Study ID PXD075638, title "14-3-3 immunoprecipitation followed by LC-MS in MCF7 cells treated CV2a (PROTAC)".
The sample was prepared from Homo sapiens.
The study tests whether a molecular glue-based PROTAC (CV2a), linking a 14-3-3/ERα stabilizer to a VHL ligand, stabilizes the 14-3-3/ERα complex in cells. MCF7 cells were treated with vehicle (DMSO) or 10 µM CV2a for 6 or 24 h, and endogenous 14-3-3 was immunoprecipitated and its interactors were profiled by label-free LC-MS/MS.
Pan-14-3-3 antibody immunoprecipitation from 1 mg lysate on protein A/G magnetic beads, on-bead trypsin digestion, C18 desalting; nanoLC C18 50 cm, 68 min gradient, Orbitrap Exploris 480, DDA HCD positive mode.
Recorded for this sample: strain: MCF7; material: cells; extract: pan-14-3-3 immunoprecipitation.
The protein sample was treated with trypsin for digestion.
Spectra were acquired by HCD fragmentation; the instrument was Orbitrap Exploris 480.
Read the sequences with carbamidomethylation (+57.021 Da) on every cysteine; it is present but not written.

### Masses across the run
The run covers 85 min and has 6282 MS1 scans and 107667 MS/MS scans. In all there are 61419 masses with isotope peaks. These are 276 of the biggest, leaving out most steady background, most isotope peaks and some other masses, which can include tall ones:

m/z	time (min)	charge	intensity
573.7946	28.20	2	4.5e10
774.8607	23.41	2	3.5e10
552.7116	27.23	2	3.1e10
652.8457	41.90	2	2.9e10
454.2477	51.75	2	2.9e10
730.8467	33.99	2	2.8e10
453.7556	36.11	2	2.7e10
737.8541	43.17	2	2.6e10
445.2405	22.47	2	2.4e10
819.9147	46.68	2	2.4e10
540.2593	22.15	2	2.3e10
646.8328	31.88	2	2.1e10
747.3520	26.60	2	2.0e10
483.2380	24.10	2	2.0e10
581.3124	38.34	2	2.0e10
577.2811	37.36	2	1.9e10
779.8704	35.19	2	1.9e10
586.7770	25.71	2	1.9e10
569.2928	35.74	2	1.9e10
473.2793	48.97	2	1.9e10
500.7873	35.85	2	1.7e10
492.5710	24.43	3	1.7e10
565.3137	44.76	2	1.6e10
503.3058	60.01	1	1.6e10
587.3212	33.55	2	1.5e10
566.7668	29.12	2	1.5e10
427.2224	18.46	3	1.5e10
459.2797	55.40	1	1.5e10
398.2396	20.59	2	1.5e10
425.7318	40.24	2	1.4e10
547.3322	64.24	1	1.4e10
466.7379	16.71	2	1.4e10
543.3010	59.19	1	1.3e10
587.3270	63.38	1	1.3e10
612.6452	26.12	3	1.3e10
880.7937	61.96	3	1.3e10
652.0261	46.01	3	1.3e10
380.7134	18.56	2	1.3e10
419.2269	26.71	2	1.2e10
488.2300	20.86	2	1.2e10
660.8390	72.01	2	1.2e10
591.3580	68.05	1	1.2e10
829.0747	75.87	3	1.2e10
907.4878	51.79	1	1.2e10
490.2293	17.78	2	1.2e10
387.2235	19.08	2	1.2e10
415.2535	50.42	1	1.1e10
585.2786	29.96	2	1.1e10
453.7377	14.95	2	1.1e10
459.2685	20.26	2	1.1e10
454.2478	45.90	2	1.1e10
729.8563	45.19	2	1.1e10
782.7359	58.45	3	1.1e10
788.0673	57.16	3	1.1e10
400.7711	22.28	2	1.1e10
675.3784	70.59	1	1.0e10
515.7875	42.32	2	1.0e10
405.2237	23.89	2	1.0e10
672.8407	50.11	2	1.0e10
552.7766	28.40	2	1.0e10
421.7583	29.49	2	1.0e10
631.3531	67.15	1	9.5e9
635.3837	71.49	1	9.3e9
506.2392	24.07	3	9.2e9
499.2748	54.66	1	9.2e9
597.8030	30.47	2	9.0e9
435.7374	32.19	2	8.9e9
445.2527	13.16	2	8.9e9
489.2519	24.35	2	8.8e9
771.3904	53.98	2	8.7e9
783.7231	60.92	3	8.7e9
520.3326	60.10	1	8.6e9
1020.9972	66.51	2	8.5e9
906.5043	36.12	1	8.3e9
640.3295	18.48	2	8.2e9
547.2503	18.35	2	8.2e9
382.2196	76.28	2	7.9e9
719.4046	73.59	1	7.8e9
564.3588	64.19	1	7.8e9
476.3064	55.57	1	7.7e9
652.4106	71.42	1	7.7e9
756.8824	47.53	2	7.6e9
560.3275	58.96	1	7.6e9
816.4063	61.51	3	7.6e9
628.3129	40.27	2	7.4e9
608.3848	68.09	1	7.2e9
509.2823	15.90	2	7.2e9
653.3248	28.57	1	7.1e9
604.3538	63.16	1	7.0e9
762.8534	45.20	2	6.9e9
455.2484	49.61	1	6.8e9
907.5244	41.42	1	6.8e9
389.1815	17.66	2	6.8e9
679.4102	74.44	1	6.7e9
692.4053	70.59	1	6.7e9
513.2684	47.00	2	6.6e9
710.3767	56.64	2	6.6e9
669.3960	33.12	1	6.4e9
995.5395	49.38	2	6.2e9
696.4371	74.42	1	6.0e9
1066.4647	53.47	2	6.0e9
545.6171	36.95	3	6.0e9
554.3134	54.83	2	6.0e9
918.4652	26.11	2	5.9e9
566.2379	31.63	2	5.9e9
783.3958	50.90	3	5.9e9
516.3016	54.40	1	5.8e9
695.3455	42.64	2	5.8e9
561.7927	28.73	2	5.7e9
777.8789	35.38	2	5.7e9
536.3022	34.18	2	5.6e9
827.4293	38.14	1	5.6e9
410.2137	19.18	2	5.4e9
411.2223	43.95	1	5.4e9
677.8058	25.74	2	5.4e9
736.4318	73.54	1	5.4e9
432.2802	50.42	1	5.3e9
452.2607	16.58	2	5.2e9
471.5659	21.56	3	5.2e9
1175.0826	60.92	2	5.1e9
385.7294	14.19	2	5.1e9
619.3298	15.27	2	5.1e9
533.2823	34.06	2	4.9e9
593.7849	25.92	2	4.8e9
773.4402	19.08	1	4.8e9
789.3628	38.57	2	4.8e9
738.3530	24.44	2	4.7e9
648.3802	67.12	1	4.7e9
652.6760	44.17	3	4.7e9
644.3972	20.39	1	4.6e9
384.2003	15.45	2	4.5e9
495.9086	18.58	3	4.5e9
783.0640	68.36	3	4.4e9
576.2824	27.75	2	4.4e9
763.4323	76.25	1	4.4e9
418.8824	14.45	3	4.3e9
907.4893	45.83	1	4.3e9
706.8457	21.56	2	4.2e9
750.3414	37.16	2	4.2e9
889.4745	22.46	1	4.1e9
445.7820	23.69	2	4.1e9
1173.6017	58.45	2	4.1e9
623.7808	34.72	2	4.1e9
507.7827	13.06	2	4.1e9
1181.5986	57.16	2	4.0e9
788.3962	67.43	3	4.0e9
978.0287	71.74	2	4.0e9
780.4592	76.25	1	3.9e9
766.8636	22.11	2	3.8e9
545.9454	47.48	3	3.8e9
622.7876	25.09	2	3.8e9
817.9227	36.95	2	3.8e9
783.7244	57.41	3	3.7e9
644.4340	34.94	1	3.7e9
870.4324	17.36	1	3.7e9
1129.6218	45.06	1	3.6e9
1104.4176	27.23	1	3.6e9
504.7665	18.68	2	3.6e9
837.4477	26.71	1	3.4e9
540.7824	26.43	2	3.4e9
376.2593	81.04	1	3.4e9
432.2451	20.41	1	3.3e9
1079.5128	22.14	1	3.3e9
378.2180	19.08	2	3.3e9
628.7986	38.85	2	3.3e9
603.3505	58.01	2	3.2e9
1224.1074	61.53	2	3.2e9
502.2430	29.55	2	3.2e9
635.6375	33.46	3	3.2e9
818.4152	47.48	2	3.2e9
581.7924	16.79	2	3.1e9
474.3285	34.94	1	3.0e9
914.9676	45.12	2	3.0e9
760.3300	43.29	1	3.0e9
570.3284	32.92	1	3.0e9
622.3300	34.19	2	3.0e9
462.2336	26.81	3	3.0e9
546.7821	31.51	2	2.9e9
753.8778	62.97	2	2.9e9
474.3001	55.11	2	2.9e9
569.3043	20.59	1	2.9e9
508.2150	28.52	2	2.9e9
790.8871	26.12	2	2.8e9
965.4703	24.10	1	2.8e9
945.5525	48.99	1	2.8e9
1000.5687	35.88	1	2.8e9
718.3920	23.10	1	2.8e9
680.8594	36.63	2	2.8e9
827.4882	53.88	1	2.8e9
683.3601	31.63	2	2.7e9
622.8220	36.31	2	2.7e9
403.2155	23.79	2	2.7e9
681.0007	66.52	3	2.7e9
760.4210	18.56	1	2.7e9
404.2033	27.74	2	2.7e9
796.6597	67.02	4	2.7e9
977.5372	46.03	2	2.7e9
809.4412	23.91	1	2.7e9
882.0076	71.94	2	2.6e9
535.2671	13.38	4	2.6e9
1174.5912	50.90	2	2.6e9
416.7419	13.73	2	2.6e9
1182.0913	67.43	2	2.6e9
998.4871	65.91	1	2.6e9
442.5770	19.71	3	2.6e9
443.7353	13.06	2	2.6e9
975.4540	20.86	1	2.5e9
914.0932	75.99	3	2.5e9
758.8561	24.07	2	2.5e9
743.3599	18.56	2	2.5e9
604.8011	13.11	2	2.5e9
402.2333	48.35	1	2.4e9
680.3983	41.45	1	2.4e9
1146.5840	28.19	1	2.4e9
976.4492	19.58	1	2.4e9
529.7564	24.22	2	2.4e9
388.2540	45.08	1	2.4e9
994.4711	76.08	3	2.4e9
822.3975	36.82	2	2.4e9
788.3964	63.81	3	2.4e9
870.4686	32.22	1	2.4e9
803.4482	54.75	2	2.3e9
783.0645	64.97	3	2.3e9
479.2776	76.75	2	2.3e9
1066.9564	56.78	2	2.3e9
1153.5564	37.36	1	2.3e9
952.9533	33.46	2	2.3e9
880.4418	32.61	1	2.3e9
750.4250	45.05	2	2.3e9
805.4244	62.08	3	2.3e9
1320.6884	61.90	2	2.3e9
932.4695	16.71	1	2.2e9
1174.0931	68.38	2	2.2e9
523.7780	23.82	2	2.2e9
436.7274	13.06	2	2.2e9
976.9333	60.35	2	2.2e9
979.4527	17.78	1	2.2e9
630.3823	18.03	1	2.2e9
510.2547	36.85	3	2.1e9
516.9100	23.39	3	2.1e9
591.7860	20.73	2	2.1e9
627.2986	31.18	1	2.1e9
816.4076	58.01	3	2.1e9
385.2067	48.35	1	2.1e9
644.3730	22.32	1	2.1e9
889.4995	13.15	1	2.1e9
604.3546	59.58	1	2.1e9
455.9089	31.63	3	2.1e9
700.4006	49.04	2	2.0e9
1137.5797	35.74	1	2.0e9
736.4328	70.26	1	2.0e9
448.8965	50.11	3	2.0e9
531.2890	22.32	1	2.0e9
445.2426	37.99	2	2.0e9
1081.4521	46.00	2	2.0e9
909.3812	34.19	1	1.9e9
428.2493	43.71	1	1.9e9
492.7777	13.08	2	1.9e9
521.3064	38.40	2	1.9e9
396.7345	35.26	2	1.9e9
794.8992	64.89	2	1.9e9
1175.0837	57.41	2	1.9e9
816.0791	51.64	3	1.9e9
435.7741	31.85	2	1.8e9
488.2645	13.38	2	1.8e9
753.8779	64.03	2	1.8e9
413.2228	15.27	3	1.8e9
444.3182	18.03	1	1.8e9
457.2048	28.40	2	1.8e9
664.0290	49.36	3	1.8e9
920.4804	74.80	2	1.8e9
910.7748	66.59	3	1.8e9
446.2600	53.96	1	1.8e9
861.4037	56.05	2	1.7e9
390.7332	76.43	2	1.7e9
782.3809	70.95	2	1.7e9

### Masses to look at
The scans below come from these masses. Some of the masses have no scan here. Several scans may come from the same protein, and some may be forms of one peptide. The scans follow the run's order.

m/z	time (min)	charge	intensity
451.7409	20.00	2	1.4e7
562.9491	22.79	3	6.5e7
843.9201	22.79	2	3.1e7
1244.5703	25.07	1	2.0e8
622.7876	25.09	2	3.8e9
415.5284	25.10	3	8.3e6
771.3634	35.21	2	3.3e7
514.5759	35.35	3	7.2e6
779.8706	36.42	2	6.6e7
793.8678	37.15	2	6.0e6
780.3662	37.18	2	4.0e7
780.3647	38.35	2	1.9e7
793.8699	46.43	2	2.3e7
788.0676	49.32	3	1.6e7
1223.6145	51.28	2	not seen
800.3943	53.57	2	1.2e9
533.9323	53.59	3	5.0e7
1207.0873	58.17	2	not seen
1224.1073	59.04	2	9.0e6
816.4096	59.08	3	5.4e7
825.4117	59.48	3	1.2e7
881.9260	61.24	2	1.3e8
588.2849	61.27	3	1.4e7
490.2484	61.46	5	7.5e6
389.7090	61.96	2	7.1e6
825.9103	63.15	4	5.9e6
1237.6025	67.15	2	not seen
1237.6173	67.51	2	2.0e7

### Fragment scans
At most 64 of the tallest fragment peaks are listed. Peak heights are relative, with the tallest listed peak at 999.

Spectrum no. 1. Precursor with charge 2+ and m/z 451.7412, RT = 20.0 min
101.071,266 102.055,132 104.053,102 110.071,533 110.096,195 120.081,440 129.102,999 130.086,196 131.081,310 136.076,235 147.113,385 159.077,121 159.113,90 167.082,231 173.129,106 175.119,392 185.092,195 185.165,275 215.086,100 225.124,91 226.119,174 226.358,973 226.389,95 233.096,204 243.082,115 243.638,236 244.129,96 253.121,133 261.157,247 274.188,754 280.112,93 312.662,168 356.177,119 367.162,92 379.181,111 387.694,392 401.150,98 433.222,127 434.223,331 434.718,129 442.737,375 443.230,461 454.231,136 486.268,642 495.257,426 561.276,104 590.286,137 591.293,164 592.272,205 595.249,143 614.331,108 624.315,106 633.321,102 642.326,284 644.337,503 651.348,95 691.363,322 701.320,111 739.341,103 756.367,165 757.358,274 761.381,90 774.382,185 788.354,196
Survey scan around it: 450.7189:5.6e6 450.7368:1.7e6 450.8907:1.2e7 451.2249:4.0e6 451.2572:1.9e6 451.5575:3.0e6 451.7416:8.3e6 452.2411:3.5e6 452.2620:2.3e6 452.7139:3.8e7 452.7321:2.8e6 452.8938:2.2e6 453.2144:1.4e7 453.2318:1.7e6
Candidates:
1) KADAQQNK | 0.25
2) PSKQSNNK | 0.25
Source protein: Immunoglobulin G-binding protein A (spa, P38507, Staphylococcus aureus), a common contaminant, if the peptide is right
Marked peaks (best match): y1 147.113, y2 261.157, y7 774.382, y7^2 387.694, b6 642.326, b7 756.367, y1-18 129.102, y1-17 130.086, y2-17 244.129, y7-17 757.358, y7-17^2 379.181, b4-17^2 185.092, b6-18 624.315, b6-18^2 312.662, b7-17 739.341, a6 614.331, parent-18^2 442.737, parent-17^2 443.230, immonium Q 101.071

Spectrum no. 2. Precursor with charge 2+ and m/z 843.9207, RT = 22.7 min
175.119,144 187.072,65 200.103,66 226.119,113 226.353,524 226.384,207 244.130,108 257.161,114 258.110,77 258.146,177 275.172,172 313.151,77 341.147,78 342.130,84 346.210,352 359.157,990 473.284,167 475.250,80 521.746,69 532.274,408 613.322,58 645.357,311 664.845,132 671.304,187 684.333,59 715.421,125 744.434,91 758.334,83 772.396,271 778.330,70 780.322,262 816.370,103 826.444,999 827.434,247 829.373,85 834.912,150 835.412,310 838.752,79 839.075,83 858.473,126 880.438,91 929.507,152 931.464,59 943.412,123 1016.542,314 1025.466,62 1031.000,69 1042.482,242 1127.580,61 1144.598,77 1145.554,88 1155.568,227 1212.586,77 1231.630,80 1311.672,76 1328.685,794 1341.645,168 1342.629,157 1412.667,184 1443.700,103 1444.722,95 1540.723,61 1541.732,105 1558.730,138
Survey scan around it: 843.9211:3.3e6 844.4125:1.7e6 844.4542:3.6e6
Candidates:
1) KDDPSQSANVLGEAQK | 0.99
Source protein: Immunoglobulin G-binding protein A (spa, P38507, Staphylococcus aureus), a common contaminant
Marked peaks: y2 275.172, y3 346.210, y4 475.250, y5 532.274, y6 645.357, y7 744.434, y8 858.473, y9 929.507, y10 1016.542, y11 1144.598, y12 1231.630, y13 1328.685, y13^2 664.845, y14 1443.700, y15 1558.730, b2 244.130, b3 359.157, b6 671.304, b7 758.334, b8 829.373, b9 943.412, b10 1042.482, b10^2 521.746, b11 1155.568, b12 1212.586, b14 1412.667, b15 1540.723, y2-18 257.161, y2-17 258.146, y11-17 1127.580, b2-18 226.119, b3-18 341.147, b3-17 342.130, b10-17 1025.466, parent-18^2 834.912, parent-17^2 835.412, int. GE 187.072, int. AQ 200.103, int. GEA 258.110, int. PSQ 313.151, b15+i 1541.732

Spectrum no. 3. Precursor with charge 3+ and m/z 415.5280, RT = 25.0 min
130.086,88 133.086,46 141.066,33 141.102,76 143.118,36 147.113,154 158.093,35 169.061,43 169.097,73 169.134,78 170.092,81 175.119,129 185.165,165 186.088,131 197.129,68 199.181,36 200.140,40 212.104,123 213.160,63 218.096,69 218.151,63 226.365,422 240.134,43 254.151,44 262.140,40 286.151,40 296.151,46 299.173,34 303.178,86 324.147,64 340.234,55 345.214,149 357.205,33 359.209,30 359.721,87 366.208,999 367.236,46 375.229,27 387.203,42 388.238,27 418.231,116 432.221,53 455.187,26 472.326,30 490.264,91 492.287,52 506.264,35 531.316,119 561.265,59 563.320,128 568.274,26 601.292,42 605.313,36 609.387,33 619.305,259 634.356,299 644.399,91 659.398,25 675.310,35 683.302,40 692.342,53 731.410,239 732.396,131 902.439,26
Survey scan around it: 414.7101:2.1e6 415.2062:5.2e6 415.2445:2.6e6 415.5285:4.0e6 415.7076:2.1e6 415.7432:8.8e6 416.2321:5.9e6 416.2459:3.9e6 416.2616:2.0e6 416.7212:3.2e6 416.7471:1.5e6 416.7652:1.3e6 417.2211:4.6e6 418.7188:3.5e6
Candidates:
1) NMPNLNEEQR | 0.90
Source protein: Immunoglobulin G-binding protein A (spa, P38507, Staphylococcus aureus), a common contaminant
Marked peaks: y1 175.119, y2 303.178, y3 432.221, y4 561.265, y5 675.310, y7 902.439, y1-17 158.093, y2-17 286.151, a2 218.096

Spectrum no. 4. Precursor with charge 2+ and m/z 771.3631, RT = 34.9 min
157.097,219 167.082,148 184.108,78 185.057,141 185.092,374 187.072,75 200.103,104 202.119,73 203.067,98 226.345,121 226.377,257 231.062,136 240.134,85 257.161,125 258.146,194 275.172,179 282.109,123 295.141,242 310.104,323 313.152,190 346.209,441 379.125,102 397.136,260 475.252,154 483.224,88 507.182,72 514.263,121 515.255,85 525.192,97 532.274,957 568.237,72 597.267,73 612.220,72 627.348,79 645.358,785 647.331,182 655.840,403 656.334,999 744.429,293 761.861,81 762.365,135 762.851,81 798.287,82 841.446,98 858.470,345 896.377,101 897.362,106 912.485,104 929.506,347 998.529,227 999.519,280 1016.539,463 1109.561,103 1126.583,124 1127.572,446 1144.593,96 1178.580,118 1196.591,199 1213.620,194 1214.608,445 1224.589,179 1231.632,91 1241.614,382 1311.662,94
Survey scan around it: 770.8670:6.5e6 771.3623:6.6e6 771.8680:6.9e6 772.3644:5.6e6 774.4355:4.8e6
Candidates: unknown

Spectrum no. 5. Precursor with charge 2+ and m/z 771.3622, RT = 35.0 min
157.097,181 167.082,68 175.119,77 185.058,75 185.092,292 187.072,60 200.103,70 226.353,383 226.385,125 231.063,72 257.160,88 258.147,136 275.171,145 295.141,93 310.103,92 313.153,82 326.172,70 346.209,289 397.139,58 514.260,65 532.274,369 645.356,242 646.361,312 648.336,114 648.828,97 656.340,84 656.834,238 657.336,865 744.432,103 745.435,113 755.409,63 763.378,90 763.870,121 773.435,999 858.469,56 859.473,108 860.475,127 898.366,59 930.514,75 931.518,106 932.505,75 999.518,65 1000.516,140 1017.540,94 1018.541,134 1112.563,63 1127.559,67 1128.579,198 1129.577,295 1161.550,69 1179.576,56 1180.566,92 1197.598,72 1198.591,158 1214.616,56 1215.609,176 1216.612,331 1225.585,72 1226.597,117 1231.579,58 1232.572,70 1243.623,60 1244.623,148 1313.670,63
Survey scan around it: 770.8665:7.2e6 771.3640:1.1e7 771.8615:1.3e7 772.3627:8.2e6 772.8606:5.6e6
Candidates:
1) DDPSQ[Ammonia-loss]SANVLGEAQK | 0.30
2) DDPSQSAN[Ammonia-loss]VLGEAQK | 0.30
Source protein: Immunoglobulin G-binding protein A (spa, P38507, Staphylococcus aureus), a common contaminant, if the peptide is right
Marked peaks (best match): y2 275.171, y3 346.209, y5 532.274, y6 645.356, y7 744.432, y8 858.469, y11 1127.559, y12 1214.616, y13^2 656.340, b2 231.063, y2-18 257.160, y2-17 258.147, y5-18 514.260, y10-17 999.518, y12-17 1197.598, b3-18 310.103, b4-18 397.139

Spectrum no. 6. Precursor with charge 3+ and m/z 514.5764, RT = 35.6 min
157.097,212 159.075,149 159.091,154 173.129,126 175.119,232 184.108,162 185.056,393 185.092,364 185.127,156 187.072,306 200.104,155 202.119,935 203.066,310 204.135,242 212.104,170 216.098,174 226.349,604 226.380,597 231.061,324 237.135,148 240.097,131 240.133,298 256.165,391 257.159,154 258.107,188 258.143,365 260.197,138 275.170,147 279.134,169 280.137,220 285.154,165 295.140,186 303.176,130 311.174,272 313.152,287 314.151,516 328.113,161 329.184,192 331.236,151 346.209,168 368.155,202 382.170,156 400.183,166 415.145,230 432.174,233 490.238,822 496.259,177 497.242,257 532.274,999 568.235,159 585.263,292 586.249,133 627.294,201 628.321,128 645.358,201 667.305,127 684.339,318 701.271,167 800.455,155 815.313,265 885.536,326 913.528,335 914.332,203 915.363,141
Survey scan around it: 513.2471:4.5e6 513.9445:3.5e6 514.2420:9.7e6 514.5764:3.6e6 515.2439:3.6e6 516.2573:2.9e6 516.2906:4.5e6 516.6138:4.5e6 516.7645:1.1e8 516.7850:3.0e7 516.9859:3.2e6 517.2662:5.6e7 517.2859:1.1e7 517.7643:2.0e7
Compared with scan 2, this peptide measures about 145.12 Da lighter. Recurring here: that scan's y2, y3, y5 and y6.
Candidates:
1) DDPSQSAN[Ammonia-loss]VLGEAQK | 0.60
2) DDPSQ[Ammonia-loss]SANVLGEAQK | 0.05
Source protein: Immunoglobulin G-binding protein A (spa, P38507, Staphylococcus aureus), a common contaminant, if the peptide is right
Marked peaks (best match): y2 275.170, y3 346.209, y5 532.274, y6 645.358, b2 231.061, b3 328.113, b4 415.145, b7 701.271, y2-18 257.159, y2-17 258.143, y3-17 329.184, y6-17 628.321, a2 203.066, int. GEA-18 240.097, int. GEA 258.107, int. PSQ-18 295.140, int. PSQ 313.152, int. PSQS 400.183, int. PSQSAN[Ammonia-loss] 568.235

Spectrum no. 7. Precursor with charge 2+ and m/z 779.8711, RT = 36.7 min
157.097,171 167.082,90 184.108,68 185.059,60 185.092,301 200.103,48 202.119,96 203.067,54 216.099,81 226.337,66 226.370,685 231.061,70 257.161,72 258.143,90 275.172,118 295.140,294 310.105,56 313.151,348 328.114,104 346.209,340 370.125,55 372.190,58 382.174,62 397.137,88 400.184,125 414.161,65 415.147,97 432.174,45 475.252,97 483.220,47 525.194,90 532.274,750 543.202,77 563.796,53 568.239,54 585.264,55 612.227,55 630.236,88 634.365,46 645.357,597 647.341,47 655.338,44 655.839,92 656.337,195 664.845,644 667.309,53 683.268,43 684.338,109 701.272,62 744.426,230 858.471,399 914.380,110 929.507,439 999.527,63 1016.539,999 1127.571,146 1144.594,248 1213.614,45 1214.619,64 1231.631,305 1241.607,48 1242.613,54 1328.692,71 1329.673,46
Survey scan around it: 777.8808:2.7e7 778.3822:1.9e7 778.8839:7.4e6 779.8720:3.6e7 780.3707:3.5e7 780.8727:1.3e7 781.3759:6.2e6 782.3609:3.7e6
Relative to scan 2, this peptide measures about 128.10 Da lighter. The peaks in common include scan 2's y7, y8, y9, y10, y11, y12, y13 and y13^2. Moved by the same mass: that scan's b3 to 231.061 (b2 here), b6 to 543.202 (b5 here), b7 to 630.236 (b6 here), b8 to 701.272 (b7 here), b10 to 914.380 (b9 here).
Candidates:
1) DDPSQSANVLGEAQK | 0.99
Source protein: Immunoglobulin G-binding protein A (spa, P38507, Staphylococcus aureus), a common contaminant
Marked peaks: y2 275.172, y3 346.209, y4 475.252, y5 532.274, y6 645.357, y7 744.426, y8 858.471, y9 929.507, y10 1016.539, y11 1144.594, y12 1231.631, y13 1328.692, y13^2 664.845, b2 231.061, b3 328.114, b4 415.147, b5 543.202, b6 630.236, b7 701.272, b9 914.380, y2-18 257.161, y2-17 258.143, y11-17 1127.571, y11-18^2 563.796, y12-18 1213.614, y13-18^2 655.839, y13-17^2 656.337, b3-18 310.105, b4-18 397.137, b5-18 525.194, b6-18 612.227, b7-18 683.268, a2 203.067, int. PS-28 157.097, int. PS-18 167.082, int. PS 185.092, int. AQ 200.103, int. SQ 216.099, int. PSQ-18 295.140, int. PSQ 313.151, int. SANV 372.190, int. PSQS 400.184, int. PSQSAN 585.264, y12-18+i 1214.619

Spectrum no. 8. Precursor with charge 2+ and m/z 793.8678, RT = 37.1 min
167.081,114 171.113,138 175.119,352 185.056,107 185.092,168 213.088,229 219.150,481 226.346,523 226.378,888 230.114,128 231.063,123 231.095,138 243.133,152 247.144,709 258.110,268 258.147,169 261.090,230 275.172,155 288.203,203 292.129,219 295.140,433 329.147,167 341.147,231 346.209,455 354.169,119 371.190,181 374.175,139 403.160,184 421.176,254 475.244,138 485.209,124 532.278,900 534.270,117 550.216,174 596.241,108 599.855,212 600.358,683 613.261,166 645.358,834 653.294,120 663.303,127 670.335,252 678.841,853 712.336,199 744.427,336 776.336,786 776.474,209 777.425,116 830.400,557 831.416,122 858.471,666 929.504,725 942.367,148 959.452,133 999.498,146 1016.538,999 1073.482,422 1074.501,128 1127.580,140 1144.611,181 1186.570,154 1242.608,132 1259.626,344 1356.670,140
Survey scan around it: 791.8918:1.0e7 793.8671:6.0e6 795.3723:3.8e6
Compared with scan 7, the neutral mass is about 27.99 Da heavier. Recurring here: scan 7's y4, y5, y6, y7, y8, y9, y10 and y11. Moved by the same mass, divided by the ion's charge: scan 7's b9 to 942.367, y12 to 1259.626, y13 to 1356.670, y13^2 to 678.841.
Candidates:
1) DDPS[Formyl]QSANVLGEAQK | 0.90
Source protein: Immunoglobulin G-binding protein A (spa, P38507, Staphylococcus aureus), a common contaminant
Marked peaks: y2 275.172, y3 346.209, y4 475.244, y5 532.278, y6 645.358, y7 744.427, y8 858.471, y9 929.504, y10 1016.538, y11 1144.611, y12 1259.626, y13 1356.670, y13^2 678.841, b2 231.063, b9 942.367, y2-17 258.147, y10-17 999.498, y11-17 1127.580, y12-17 1242.608, y13-17^2 670.335, int. LG 171.113, int. DP-28 185.092, int. DP 213.088, int. GEA 258.110, int. EAQ 329.147, int. PS[Formyl]Q 341.147, int. LGEA 371.190, int. PS[Formyl]QSAN 613.261

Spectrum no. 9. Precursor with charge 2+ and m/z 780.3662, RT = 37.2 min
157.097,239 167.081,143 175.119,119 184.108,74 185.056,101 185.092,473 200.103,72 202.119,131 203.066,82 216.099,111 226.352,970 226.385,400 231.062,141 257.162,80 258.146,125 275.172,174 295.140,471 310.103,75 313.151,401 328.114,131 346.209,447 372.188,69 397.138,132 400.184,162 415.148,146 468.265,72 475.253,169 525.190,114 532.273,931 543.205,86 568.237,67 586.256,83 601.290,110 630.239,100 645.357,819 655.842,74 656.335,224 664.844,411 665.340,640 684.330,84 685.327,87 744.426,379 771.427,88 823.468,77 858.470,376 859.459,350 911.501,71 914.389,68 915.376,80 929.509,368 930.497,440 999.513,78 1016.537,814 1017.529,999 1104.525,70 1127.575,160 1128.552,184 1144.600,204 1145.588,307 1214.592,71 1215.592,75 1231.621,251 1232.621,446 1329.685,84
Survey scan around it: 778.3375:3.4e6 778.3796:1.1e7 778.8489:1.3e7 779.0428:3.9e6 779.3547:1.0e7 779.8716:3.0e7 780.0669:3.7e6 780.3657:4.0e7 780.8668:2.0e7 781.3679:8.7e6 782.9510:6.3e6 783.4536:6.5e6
Against scan 7, this peptide measures about 0.99 Da heavier. Shared peaks include that scan's b5, b6, y2, y3, y4, y5, y6 and y7. Shifted by that mass: that scan's b9 to 915.376, y8 to 859.459, y9 to 930.497, y10 to 1017.529, y11 to 1145.588.
Candidates:
1) DDPSQSAN[Deamidated]VLGEAQK | 0.95
Source protein: Immunoglobulin G-binding protein A (spa, P38507, Staphylococcus aureus), a common contaminant
Marked peaks: y2 275.172, y3 346.209, y4 475.253, y5 532.273, y6 645.357, y7 744.426, y8 859.459, y9 930.497, y10 1017.529, y11 1145.588, y12 1232.621, y13 1329.685, y13^2 665.340, b2 231.062, b3 328.114, b4 415.148, b5 543.205, b6 630.239, b9 915.376, y2-18 257.162, y2-17 258.146, y10-18 999.513, y11-18 1127.575, y11-17 1128.552, y12-18 1214.592, y12-17 1215.592, y13-18^2 656.335, b3-18 310.103, b4-18 397.138, b5-18 525.190, a2 203.066, int. PS-28 157.097, int. PS-18 167.081, int. PS 185.092, int. AQ 200.103, int. SQ 216.099, int. PSQ-18 295.140, int. PSQ 313.151, int. PSQS 400.184

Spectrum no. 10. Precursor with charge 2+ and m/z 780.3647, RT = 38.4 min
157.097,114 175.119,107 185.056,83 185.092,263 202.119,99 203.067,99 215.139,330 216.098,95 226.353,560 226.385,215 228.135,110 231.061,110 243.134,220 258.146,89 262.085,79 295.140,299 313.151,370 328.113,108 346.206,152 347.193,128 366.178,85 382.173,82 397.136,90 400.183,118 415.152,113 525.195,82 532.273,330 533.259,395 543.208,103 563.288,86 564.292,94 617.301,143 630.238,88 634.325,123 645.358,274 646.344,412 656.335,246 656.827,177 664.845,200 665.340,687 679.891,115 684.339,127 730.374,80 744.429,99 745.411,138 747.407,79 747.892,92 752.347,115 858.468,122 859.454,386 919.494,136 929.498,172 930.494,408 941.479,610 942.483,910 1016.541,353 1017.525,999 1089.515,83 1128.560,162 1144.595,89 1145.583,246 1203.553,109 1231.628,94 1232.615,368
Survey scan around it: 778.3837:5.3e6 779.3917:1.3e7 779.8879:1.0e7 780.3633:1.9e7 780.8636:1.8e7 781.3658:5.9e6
Same precursor as scan 9. A modification may sit on another residue here, which would move the fragments between the two sites. Shared peaks include scan 9's b5, b6, y8, y9, y10, y11, y12 and y13^2.
Candidates:
1) DDPSQSANVLGEAQ[Deamidated]K | 0.90
2) DDPSQSAN[Deamidated]VLGEAQK | 0.05
Source protein: Immunoglobulin G-binding protein A (spa, P38507, Staphylococcus aureus), a common contaminant
Marked peaks (best match): y3 347.193, y5 533.259, y6 646.344, y7 745.411, y8 859.454, y9 930.494, y10 1017.525, y11 1145.583, y12 1232.615, y13^2 665.340, b2 231.061, b3 328.113, b4 415.152, b5 543.208, b6 630.238, y2-18 258.146, y11-17 1128.560, y11-18^2 564.292, y13-18^2 656.335, y13-17^2 656.827, b4-18 397.136, b5-18 525.195, a2 203.067, int. PS-28 157.097, int. PS 185.092, int. SQ 216.098, int. PSQ-18 295.140, int. PSQ 313.151, int. PSQS 400.183

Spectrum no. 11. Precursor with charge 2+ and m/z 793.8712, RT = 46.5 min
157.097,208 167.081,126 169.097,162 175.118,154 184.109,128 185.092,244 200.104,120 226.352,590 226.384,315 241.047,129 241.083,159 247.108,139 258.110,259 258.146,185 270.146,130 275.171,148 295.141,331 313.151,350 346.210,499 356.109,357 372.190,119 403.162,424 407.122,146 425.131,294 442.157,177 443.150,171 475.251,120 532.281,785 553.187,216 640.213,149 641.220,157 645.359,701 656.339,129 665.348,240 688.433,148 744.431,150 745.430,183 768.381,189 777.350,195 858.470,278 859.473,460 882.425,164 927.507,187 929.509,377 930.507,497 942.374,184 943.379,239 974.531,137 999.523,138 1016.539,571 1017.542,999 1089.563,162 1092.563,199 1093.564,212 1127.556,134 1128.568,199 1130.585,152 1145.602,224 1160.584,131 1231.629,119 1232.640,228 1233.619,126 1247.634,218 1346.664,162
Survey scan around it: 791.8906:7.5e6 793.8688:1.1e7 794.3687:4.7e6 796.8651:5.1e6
The same precursor as scan 8, but 9 min later. A modification may sit on another residue here, which would move the fragments between the two sites. The peaks in common include that scan's y3, y4, y5, y6, y7, y8, y9 and y10.
Candidates:
1) [Formyl]-DDPSQSANVLGEAQK | 0.85
Source protein: Immunoglobulin G-binding protein A (spa, P38507, Staphylococcus aureus), a common contaminant
Marked peaks: y2 275.171, y3 346.210, y4 475.251, y5 532.281, y6 645.359, y7 744.431, y8 858.470, y9 929.509, y10 1016.539, y12 1231.629, b3 356.109, b9 942.374, y2-17 258.146, y10-17 999.523, y13-17^2 656.339, b2-18 241.047, b4-18 425.131, b5-18 553.187, int. GEA 258.110, int. PSQ-18 295.141, int. PSQ 313.151, int. SANV 372.190

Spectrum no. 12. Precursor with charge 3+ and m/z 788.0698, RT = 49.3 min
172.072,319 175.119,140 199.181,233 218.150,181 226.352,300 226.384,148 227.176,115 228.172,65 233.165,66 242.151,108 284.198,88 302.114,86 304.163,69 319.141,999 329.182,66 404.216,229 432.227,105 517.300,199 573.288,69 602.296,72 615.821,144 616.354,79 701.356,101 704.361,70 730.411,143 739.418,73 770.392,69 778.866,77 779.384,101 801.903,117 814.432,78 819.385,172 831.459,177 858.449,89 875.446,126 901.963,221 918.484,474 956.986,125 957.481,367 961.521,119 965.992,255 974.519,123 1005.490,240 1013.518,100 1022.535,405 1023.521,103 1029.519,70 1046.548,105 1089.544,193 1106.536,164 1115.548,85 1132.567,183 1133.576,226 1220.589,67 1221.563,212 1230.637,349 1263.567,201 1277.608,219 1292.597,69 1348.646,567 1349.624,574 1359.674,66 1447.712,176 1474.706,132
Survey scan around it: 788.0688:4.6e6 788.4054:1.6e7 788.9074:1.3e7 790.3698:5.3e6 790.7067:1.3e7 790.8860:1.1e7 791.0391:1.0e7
Candidates: no confident match

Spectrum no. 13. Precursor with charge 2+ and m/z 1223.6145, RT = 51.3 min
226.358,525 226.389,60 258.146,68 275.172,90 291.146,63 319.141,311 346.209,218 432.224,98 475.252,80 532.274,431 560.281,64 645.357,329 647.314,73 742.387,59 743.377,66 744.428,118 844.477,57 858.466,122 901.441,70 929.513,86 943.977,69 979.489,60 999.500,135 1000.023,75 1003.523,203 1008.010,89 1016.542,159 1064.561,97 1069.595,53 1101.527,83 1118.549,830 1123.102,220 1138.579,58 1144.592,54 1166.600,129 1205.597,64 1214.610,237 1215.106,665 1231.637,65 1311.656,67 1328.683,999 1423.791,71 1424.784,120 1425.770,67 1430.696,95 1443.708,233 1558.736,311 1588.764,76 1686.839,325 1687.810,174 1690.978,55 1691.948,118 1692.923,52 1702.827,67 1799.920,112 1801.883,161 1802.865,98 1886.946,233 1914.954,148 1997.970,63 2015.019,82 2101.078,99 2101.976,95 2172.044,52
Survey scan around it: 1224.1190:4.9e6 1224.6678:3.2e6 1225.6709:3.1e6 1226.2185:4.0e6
Compared with scan 2, this peptide measures about 759.39 Da heavier. The peaks in common include scan 2's y8, y9, y10, y11, y12, y13, y14 and y15. Moved by the same mass: scan 2's b2 to 1003.523 (b9 here), b3 to 1118.549 (b10 here), b6 to 1430.696 (b13 here), b8 to 1588.764 (b15 here), b9 to 1702.827 (b16 here).
Candidates:
1) NGFIQSLKDDPSQSANVLGEAQK | 0.99
Source protein: Immunoglobulin G-binding protein A (spa, P38507, Staphylococcus aureus), a common contaminant
Marked peaks: y2 275.172, y3 346.209, y4 475.252, y5 532.274, y6 645.357, y7 744.428, y8 858.466, y9 929.513, y10 1016.542, y11 1144.592, y12 1231.637, y13 1328.683, y14 1443.708, y15 1558.736, y16 1686.839, y17 1799.920, y18 1886.946, y18^2 943.977, y19 2015.019, y19^2 1008.010, y20^2 1064.561, y22^2 1166.600, b3 319.141, b4 432.224, b5 560.281, b6 647.314, b9 1003.523, b10 1118.549, b13 1430.696, b15 1588.764, b16 1702.827, b17 1801.883, b17^2 901.441, b18 1914.954, b21 2172.044, y2-17 258.146, y10-17 999.500, y13-17 1311.656, y19-17 1997.970, b7-18 742.387, b7-17 743.377, b10-17 1101.527, a3 291.146, parent-18^2 1214.610, parent-17^2 1215.106

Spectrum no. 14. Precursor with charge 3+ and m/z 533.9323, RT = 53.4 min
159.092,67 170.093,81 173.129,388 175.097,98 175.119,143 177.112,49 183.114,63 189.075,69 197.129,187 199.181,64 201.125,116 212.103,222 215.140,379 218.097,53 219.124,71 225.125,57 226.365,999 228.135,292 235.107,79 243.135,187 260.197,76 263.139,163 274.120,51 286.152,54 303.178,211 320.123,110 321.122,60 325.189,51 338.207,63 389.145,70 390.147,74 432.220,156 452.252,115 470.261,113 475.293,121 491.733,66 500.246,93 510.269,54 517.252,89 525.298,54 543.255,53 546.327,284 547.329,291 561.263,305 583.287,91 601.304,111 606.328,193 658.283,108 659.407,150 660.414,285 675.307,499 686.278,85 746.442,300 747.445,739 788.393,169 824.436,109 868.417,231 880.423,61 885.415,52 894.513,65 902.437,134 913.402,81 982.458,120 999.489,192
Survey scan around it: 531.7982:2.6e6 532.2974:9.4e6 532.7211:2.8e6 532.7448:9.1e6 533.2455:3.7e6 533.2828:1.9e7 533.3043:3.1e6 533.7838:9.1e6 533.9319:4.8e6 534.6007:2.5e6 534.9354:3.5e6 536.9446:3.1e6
Compared with scan 3, this peptide measures about 355.21 Da heavier. Shared peaks include scan 3's y1, y2, y3, y4, y5 and y7.
Candidates:
1) EILNMPNLNEEQR | 0.99
Source protein: Immunoglobulin G-binding protein A (spa, P38507, Staphylococcus aureus), a common contaminant
Marked peaks: y1 175.119, y2 303.178, y3 432.220, y4 561.263, y5 675.307, y6 788.393, y7 902.437, y8 999.489, y8^2 500.246, b2 243.135, b4 470.261, b5 601.304, y2-17 286.152, y4-18 543.255, y5-17 658.283, y7-17 885.415, y8-17 982.458, y8-17^2 491.733, b2-18 225.125, b3-18 338.207, b4-18 452.252, b5-18 583.287, a2 215.140, int. PNL 325.189

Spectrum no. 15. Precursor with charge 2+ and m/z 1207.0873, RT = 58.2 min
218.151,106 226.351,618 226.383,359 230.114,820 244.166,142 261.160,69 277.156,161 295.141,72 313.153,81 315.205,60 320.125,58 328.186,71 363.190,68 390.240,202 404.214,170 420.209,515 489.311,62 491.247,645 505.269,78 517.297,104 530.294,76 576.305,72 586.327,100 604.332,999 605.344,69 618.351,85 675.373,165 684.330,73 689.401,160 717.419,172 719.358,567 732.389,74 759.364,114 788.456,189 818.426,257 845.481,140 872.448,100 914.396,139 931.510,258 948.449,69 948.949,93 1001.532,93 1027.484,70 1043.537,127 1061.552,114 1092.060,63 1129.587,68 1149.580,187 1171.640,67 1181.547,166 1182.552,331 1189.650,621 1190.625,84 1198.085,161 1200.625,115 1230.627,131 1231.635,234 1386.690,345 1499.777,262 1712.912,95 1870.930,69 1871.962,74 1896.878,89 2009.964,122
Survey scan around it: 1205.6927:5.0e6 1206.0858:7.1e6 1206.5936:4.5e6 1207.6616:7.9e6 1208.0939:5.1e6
Relative to scan 10, the neutral mass is about 853.45 Da heavier. Shifted by that mass: scan 10's y3 to 1200.625 (y11 here), y5 to 1386.690 (y13 here), y6 to 1499.777 (y14 here), y8 to 1712.912 (y16 here), y10 to 1870.930 (y18 here).
Candidates:
1) DDPSQSANVLGEAQ[Deamidated]KLNDSQAPK | 0.75
2) DDPSQSANVLGEAQKLN[Deamidated]DSQAPK | 0.10
Source protein: Immunoglobulin G-binding protein A (spa, P38507, Staphylococcus aureus), a common contaminant
Marked peaks (best match): y2 244.166, y3 315.205, y5 530.294, y7 759.364, y8 872.448, y10 1129.587, y11 1200.625, y13 1386.690, y14 1499.777, y16 1712.912, y18 1870.930, y20^2 1043.537, y21^2 1092.060, y22^2 1149.580, b9 914.396, b10 1027.484, parent-18^2 1198.085

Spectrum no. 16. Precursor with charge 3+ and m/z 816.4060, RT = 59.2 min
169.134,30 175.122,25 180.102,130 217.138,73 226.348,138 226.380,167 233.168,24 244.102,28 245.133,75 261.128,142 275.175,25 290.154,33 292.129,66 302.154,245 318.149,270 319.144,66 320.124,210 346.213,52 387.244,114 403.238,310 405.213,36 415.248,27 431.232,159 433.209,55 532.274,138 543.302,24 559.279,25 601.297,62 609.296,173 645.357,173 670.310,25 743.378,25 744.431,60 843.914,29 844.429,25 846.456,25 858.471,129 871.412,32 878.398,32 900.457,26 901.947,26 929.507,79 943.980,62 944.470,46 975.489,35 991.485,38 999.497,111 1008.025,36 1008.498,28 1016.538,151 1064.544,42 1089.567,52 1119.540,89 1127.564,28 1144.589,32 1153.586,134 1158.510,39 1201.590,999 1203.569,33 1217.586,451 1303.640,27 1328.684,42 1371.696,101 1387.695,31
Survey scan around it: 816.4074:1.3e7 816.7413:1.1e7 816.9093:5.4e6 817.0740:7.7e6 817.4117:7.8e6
Compared with scan 13, this peptide measures about 0.98 Da heavier. Recurring here: that scan's y8, y9, y10, y11, y13, y18^2, y19^2 and y20^2. Moved by the same mass, divided by the ion's charge: that scan's b3 to 320.124, b4 to 433.209, b10 to 1119.540, b17^2 to 901.947.
Candidates:
1) N[Deamidated]GFIQSLKDDPSQSANVLGEAQK | 0.95
Source protein: Immunoglobulin G-binding protein A (spa, P38507, Staphylococcus aureus), a common contaminant
Marked peaks: y2 275.175, y3 346.213, y5 532.274, y6 645.357, y7 744.431, y8 858.471, y9 929.507, y10 1016.538, y11 1144.589, y13 1328.684, y16^2 843.914, y17^2 900.457, y18^2 943.980, y19^2 1008.025, y20^2 1064.544, b3 320.124, b4 433.209, b10 1119.540, b12 1303.640, b17^2 901.947, y10-17 999.497, y11-17 1127.564, b7-18 743.378, a3 292.129, a4 405.213

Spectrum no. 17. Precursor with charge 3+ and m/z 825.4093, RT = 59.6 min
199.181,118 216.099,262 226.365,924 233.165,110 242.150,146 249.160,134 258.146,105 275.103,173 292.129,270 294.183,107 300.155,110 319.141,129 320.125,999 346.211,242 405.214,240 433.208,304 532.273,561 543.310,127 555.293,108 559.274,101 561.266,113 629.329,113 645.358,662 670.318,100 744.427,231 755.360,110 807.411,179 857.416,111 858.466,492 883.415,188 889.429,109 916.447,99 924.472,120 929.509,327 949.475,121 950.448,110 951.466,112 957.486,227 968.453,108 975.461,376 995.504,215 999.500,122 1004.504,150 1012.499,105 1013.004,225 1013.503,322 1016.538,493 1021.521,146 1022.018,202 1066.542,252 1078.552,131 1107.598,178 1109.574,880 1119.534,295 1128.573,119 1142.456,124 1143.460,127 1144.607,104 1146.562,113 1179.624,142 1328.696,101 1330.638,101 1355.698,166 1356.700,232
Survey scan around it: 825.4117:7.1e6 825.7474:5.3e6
Compared with scan 13, the neutral mass is about 27.99 Da heavier. Recurring here: that scan's y5, y6, y7, y8, y9, y10, y11 and y13. Moved by the same mass, divided by the ion's charge: scan 13's b10 to 1146.562, y19^2 to 1022.018, y20^2 to 1078.552.
Candidates:
1) NGFIQS[Formyl]LKDDPSQSANVLGEAQK | 0.75
2) NGFIQSLK[Formyl]DDPSQSANVLGEAQK | 0.05
3) NGFIQSLKDDPS[Formyl]QSANVLGEAQK | 0.05
Source protein: Immunoglobulin G-binding protein A (spa, P38507, Staphylococcus aureus), a common contaminant
Marked peaks (best match): y3 346.211, y5 532.273, y6 645.358, y7 744.427, y8 858.466, y9 929.509, y10 1016.538, y11 1144.607, y13 1328.696, y19^2 1022.018, y20^2 1078.552, b3 319.141, b10 1146.562, b12 1330.638, y2-17 258.146, y10-17 999.500, y18-17^2 949.475, y19-18^2 1013.004, b9-18 1013.503, int. LGE 300.155

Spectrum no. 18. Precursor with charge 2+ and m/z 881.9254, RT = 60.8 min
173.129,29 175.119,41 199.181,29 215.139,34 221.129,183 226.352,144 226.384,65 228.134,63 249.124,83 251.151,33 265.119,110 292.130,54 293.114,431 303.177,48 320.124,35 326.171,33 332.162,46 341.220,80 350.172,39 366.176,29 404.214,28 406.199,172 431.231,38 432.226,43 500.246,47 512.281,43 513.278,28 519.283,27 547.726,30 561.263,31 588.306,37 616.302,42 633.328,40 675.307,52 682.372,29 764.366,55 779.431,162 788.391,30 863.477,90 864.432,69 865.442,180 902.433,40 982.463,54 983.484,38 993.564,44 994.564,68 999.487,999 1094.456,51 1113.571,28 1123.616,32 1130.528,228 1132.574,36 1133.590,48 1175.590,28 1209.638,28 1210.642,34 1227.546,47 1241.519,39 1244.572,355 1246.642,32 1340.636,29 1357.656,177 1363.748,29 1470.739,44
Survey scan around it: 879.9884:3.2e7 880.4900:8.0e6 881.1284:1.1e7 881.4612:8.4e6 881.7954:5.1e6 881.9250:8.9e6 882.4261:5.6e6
Compared with scan 14, the neutral mass is about 163.06 Da heavier. Recurring here: that scan's y2, y3, y4, y5, y6, y7, y8 and y8^2. Shifted by that mass: that scan's b2 to 406.199 (b3 here), b4 to 633.328 (b5 here), b5 to 764.366 (b6 here).
Candidates:
1) YEILNMPNLNEEQR | 0.99
Source protein: Immunoglobulin G-binding protein A (spa, P38507, Staphylococcus aureus), a common contaminant
Marked peaks: y1 175.119, y2 303.177, y3 432.226, y4 561.263, y5 675.307, y6 788.391, y7 902.433, y8 999.487, y8^2 500.246, y9 1130.528, y10 1244.572, y11 1357.656, y12 1470.739, b2 293.114, b3 406.199, b4 519.283, b5 633.328, b6 764.366, y8-17 982.463, y10-17 1227.546, y11-17 1340.636, b5-17 616.302, a2 265.119, int. LN 228.134, int. ILN 341.220

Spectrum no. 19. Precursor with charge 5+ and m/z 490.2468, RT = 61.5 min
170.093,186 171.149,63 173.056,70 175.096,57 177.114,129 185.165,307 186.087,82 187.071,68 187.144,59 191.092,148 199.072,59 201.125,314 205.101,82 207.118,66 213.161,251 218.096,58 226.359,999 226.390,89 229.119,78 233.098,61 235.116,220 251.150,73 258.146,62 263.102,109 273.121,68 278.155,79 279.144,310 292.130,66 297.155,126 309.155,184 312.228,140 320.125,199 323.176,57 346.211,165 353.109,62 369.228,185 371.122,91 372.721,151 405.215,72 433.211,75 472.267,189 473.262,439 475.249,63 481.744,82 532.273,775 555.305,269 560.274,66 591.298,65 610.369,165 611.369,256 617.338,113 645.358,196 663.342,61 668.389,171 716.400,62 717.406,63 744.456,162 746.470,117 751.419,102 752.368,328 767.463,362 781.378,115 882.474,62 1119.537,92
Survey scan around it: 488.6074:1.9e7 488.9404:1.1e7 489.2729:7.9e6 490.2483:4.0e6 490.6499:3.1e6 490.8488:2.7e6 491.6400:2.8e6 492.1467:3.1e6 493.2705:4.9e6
The same neutral mass as scan 16, in a different charge state, but 2 min later. The peaks in common include that scan's b3, b4, b10, y3, y5 and y6.
Candidates:
1) N[Deamidated]GFIQSLKDDPSQSANVLGEAQK | 0.90
Source protein: Immunoglobulin G-binding protein A (spa, P38507, Staphylococcus aureus), a common contaminant
Marked peaks: y3 346.211, y4 475.249, y5 532.273, y6 645.358, y6^2 323.176, y7^2 372.721, b2 173.056, b3 320.125, b4 433.211, b10 1119.537, b10^2 560.274, y2-17 258.146, a3 292.130, a4 405.215, int. SAN 273.121

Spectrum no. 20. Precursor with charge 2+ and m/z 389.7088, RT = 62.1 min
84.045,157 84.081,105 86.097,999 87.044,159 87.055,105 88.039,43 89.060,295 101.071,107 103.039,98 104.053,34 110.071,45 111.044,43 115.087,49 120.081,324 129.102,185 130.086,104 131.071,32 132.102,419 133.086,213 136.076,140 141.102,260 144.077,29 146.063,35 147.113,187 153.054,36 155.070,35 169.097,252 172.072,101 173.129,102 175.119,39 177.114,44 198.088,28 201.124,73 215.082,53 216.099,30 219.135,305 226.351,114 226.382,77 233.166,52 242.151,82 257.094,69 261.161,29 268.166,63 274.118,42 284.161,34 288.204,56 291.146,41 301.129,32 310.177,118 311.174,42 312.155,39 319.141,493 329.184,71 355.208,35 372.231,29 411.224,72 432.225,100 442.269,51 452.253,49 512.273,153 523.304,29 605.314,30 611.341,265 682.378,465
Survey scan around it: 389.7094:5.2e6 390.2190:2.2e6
Against scan 13, the neutral mass is about 1667.81 Da lighter. Recurring here: that scan's b3 and b4. Moved by the same mass: that scan's y18 to 219.135 (y2 here).
Candidates:
1) NGFIQSL | 0.95
Source protein: Immunoglobulin G-binding protein A (spa, P38507, Staphylococcus aureus), a common contaminant
Marked peaks: y1 132.102, y2 219.135, b2 172.072, b3 319.141, b4 432.225, y2-18 201.124, y3-18 329.184, y4-18 442.269, b3-18 301.129, a1 87.055, a2 144.077, a3 291.146, immonium Q-17 84.045, immonium L/I 86.097, immonium Q 101.071, immonium F 120.081

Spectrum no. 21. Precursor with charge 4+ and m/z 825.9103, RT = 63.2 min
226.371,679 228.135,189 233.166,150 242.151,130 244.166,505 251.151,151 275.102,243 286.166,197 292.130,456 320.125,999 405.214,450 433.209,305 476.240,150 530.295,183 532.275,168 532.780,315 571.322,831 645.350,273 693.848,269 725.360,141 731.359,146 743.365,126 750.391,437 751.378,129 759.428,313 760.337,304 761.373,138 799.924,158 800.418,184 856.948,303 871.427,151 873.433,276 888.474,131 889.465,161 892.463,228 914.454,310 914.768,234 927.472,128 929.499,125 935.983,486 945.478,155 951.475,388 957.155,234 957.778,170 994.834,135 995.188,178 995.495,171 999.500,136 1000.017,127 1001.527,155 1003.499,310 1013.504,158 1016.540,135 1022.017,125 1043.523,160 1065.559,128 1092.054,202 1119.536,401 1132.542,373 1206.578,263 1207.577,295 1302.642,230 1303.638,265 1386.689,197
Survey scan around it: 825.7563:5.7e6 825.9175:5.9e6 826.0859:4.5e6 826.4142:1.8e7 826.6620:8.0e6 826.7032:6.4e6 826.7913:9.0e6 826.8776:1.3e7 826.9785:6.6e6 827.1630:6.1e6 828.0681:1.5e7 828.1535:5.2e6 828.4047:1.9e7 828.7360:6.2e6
Candidates:
1) NGFIQSLKDDPSQSANVLGEAQKLN[Deamidated]DSQAPK | 0.95
Source protein: Immunoglobulin G-binding protein A (spa, P38507, Staphylococcus aureus), a common contaminant
Marked peaks: y2 244.166, y5 530.295, y8 873.433, y9 1001.527, y13 1386.689, y13^2 693.848, y14^2 750.391, y15^2 799.924, y16^2 856.948, y17^2 892.463, y18^2 935.983, y19^2 1000.017, y20^2 1043.523, y21^2 1092.054, y26^3 914.454, y27^3 957.155, y28^3 994.834, b12 1302.642, y18-17^2 927.472, b7-17 743.365, b12+i 1303.638

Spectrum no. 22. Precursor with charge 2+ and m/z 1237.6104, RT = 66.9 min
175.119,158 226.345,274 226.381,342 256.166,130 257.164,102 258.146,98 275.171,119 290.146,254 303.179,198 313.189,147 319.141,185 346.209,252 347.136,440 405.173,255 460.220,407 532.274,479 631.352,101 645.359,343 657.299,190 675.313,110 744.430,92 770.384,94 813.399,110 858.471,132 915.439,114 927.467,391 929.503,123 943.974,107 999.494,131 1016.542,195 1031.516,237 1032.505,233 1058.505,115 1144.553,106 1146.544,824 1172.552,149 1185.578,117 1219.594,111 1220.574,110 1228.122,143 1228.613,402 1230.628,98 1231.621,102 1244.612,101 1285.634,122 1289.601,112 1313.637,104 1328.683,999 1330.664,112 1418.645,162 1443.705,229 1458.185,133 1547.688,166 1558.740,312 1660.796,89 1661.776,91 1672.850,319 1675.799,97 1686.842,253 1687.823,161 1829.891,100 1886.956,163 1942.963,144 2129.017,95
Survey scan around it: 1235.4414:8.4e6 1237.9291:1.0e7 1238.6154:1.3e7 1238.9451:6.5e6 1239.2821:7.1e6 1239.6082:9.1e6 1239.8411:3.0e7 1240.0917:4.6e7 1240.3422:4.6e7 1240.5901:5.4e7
Relative to scan 13, this peptide measures about 27.99 Da heavier. Recurring here: that scan's y10, y12, y13, y14, y15, y16, y18 and y18^2. Shifted by that mass: that scan's b3 to 347.136, b4 to 460.220, b6 to 675.313, b9 to 1031.516, b10 to 1146.544.
Candidates:
1) [Formyl]-NGFIQSLKDDPSQSANVLGEAQK | 0.85
Source protein: Immunoglobulin G-binding protein A (spa, P38507, Staphylococcus aureus), a common contaminant
Marked peaks: y2 275.171, y3 346.209, y5 532.274, y6 645.359, y7 744.430, y8 858.471, y9 929.503, y10 1016.542, y12 1231.621, y13 1328.683, y14 1443.705, y15 1558.740, y16 1686.842, y18 1886.956, y18^2 943.974, b3 347.136, b4 460.220, b6 675.313, b9 1031.516, b10 1146.544, b17 1829.891, b17^2 915.439, b18 1942.963, b20 2129.017, y2-18 257.164, y2-17 258.146, b6-18 657.299, b7-18 770.384, a3 319.141, parent-18^2 1228.613

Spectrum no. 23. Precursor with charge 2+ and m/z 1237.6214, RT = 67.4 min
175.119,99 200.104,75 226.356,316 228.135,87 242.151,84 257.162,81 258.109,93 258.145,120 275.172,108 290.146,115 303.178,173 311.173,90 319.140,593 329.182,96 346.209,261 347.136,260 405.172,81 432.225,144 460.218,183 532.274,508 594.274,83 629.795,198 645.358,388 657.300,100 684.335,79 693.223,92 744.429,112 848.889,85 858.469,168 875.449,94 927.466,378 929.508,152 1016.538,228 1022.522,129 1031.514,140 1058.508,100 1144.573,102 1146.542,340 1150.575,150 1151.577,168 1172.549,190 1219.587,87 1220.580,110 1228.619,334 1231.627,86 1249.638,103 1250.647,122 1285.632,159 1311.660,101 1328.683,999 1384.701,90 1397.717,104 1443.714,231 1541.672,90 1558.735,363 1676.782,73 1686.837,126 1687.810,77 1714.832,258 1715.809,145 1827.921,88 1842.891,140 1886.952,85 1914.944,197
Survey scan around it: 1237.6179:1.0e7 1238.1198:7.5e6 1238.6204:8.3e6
The same precursor as scan 22. A modification may sit on another residue here, which would move the fragments between the two sites. The peaks in common include that scan's y7, y8, y9, y10, y12, y13, y14 and y15.
Candidates:
1) NGFIQSLK[Formyl]DDPSQSANVLGEAQK | 0.65
2) NGFIQS[Formyl]LKDDPSQSANVLGEAQK | 0.15
3) [Formyl]-NGFIQSLKDDPSQSANVLGEAQK | 0.05
Source protein: Immunoglobulin G-binding protein A (spa, P38507, Staphylococcus aureus), a common contaminant
Marked peaks (best match): y2 275.172, y3 346.209, y5 532.274, y6 645.358, y7 744.429, y8 858.469, y9 929.508, y10 1016.538, y12 1231.627, y13 1328.683, y14 1443.714, y15 1558.735, y16 1714.832, y17 1827.921, y18 1914.944, b3 319.140, b4 432.225, b9 1031.514, b10 1146.542, y2-18 257.162, y2-17 258.145, y3-17 329.182, y13-17 1311.660, b12-17^2 657.300, parent-18^2 1228.619, int. AQ 200.104, int. IQ 242.151, int. GEA 258.109

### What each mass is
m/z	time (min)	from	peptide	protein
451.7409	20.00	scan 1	KADAQQNK (only a guess)	spa of Staphylococcus aureus, a contaminant, if the peptide is right
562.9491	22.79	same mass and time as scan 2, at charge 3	KDDPSQSANVLGEAQK	spa of Staphylococcus aureus, a contaminant
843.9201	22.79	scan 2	KDDPSQSANVLGEAQK	spa of Staphylococcus aureus, a contaminant
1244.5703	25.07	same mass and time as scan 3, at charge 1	NMPNLNEEQR	spa of Staphylococcus aureus, a contaminant
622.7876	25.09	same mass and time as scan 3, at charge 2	NMPNLNEEQR	spa of Staphylococcus aureus, a contaminant
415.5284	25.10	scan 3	NMPNLNEEQR	spa of Staphylococcus aureus, a contaminant
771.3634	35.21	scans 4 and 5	DDPSQ[Ammonia-loss]SANVLGEAQK (only a guess)	spa of Staphylococcus aureus, a contaminant, if the peptide is right
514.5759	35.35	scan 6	DDPSQSAN[Ammonia-loss]VLGEAQK (uncertain)	spa of Staphylococcus aureus, a contaminant, if the peptide is right
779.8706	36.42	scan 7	DDPSQSANVLGEAQK	spa of Staphylococcus aureus, a contaminant
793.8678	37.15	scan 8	DDPS[Formyl]QSANVLGEAQK	spa of Staphylococcus aureus, a contaminant
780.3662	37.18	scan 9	DDPSQSAN[Deamidated]VLGEAQK	spa of Staphylococcus aureus, a contaminant
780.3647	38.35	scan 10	DDPSQSANVLGEAQ[Deamidated]K (site uncertain)	spa of Staphylococcus aureus, a contaminant
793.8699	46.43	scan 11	[Formyl]-DDPSQSANVLGEAQK	spa of Staphylococcus aureus, a contaminant
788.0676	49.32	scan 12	unknown	-
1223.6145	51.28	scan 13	NGFIQSLKDDPSQSANVLGEAQK	spa of Staphylococcus aureus, a contaminant
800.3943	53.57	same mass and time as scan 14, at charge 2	EILNMPNLNEEQR	spa of Staphylococcus aureus, a contaminant
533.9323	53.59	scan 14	EILNMPNLNEEQR	spa of Staphylococcus aureus, a contaminant
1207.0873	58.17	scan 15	DDPSQSANVLGEAQ[Deamidated]KLNDSQAPK (site uncertain)	spa of Staphylococcus aureus, a contaminant
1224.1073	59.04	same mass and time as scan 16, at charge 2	N[Deamidated]GFIQSLKDDPSQSANVLGEAQK	spa of Staphylococcus aureus, a contaminant
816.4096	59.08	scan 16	N[Deamidated]GFIQSLKDDPSQSANVLGEAQK	spa of Staphylococcus aureus, a contaminant
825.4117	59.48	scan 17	NGFIQS[Formyl]LKDDPSQSANVLGEAQK (site uncertain)	spa of Staphylococcus aureus, a contaminant
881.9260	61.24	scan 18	YEILNMPNLNEEQR	spa of Staphylococcus aureus, a contaminant
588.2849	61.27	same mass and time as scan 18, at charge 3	YEILNMPNLNEEQR	spa of Staphylococcus aureus, a contaminant
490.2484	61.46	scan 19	N[Deamidated]GFIQSLKDDPSQSANVLGEAQK	spa of Staphylococcus aureus, a contaminant
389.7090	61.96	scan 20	NGFIQSL	spa of Staphylococcus aureus, a contaminant
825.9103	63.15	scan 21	NGFIQSLKDDPSQSANVLGEAQKLN[Deamidated]DSQAPK	spa of Staphylococcus aureus, a contaminant
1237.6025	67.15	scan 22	[Formyl]-NGFIQSLKDDPSQSANVLGEAQK	spa of Staphylococcus aureus, a contaminant
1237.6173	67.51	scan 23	NGFIQSLK[Formyl]DDPSQSANVLGEAQK (site uncertain)	spa of Staphylococcus aureus, a contaminant

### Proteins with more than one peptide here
- Scans 2, 3, 7, 8, 9, 10, 11, 13, 14, 15, 16, 17, 18, 19, 20, 21, 22 and 23: 9 peptides of Immunoglobulin G-binding protein A (spa, P38507, Staphylococcus aureus), a common contaminant. These scans cover residues 62-92 and 109-122 of its 508 residues. Scans 1, 5 and 6 may belong here too.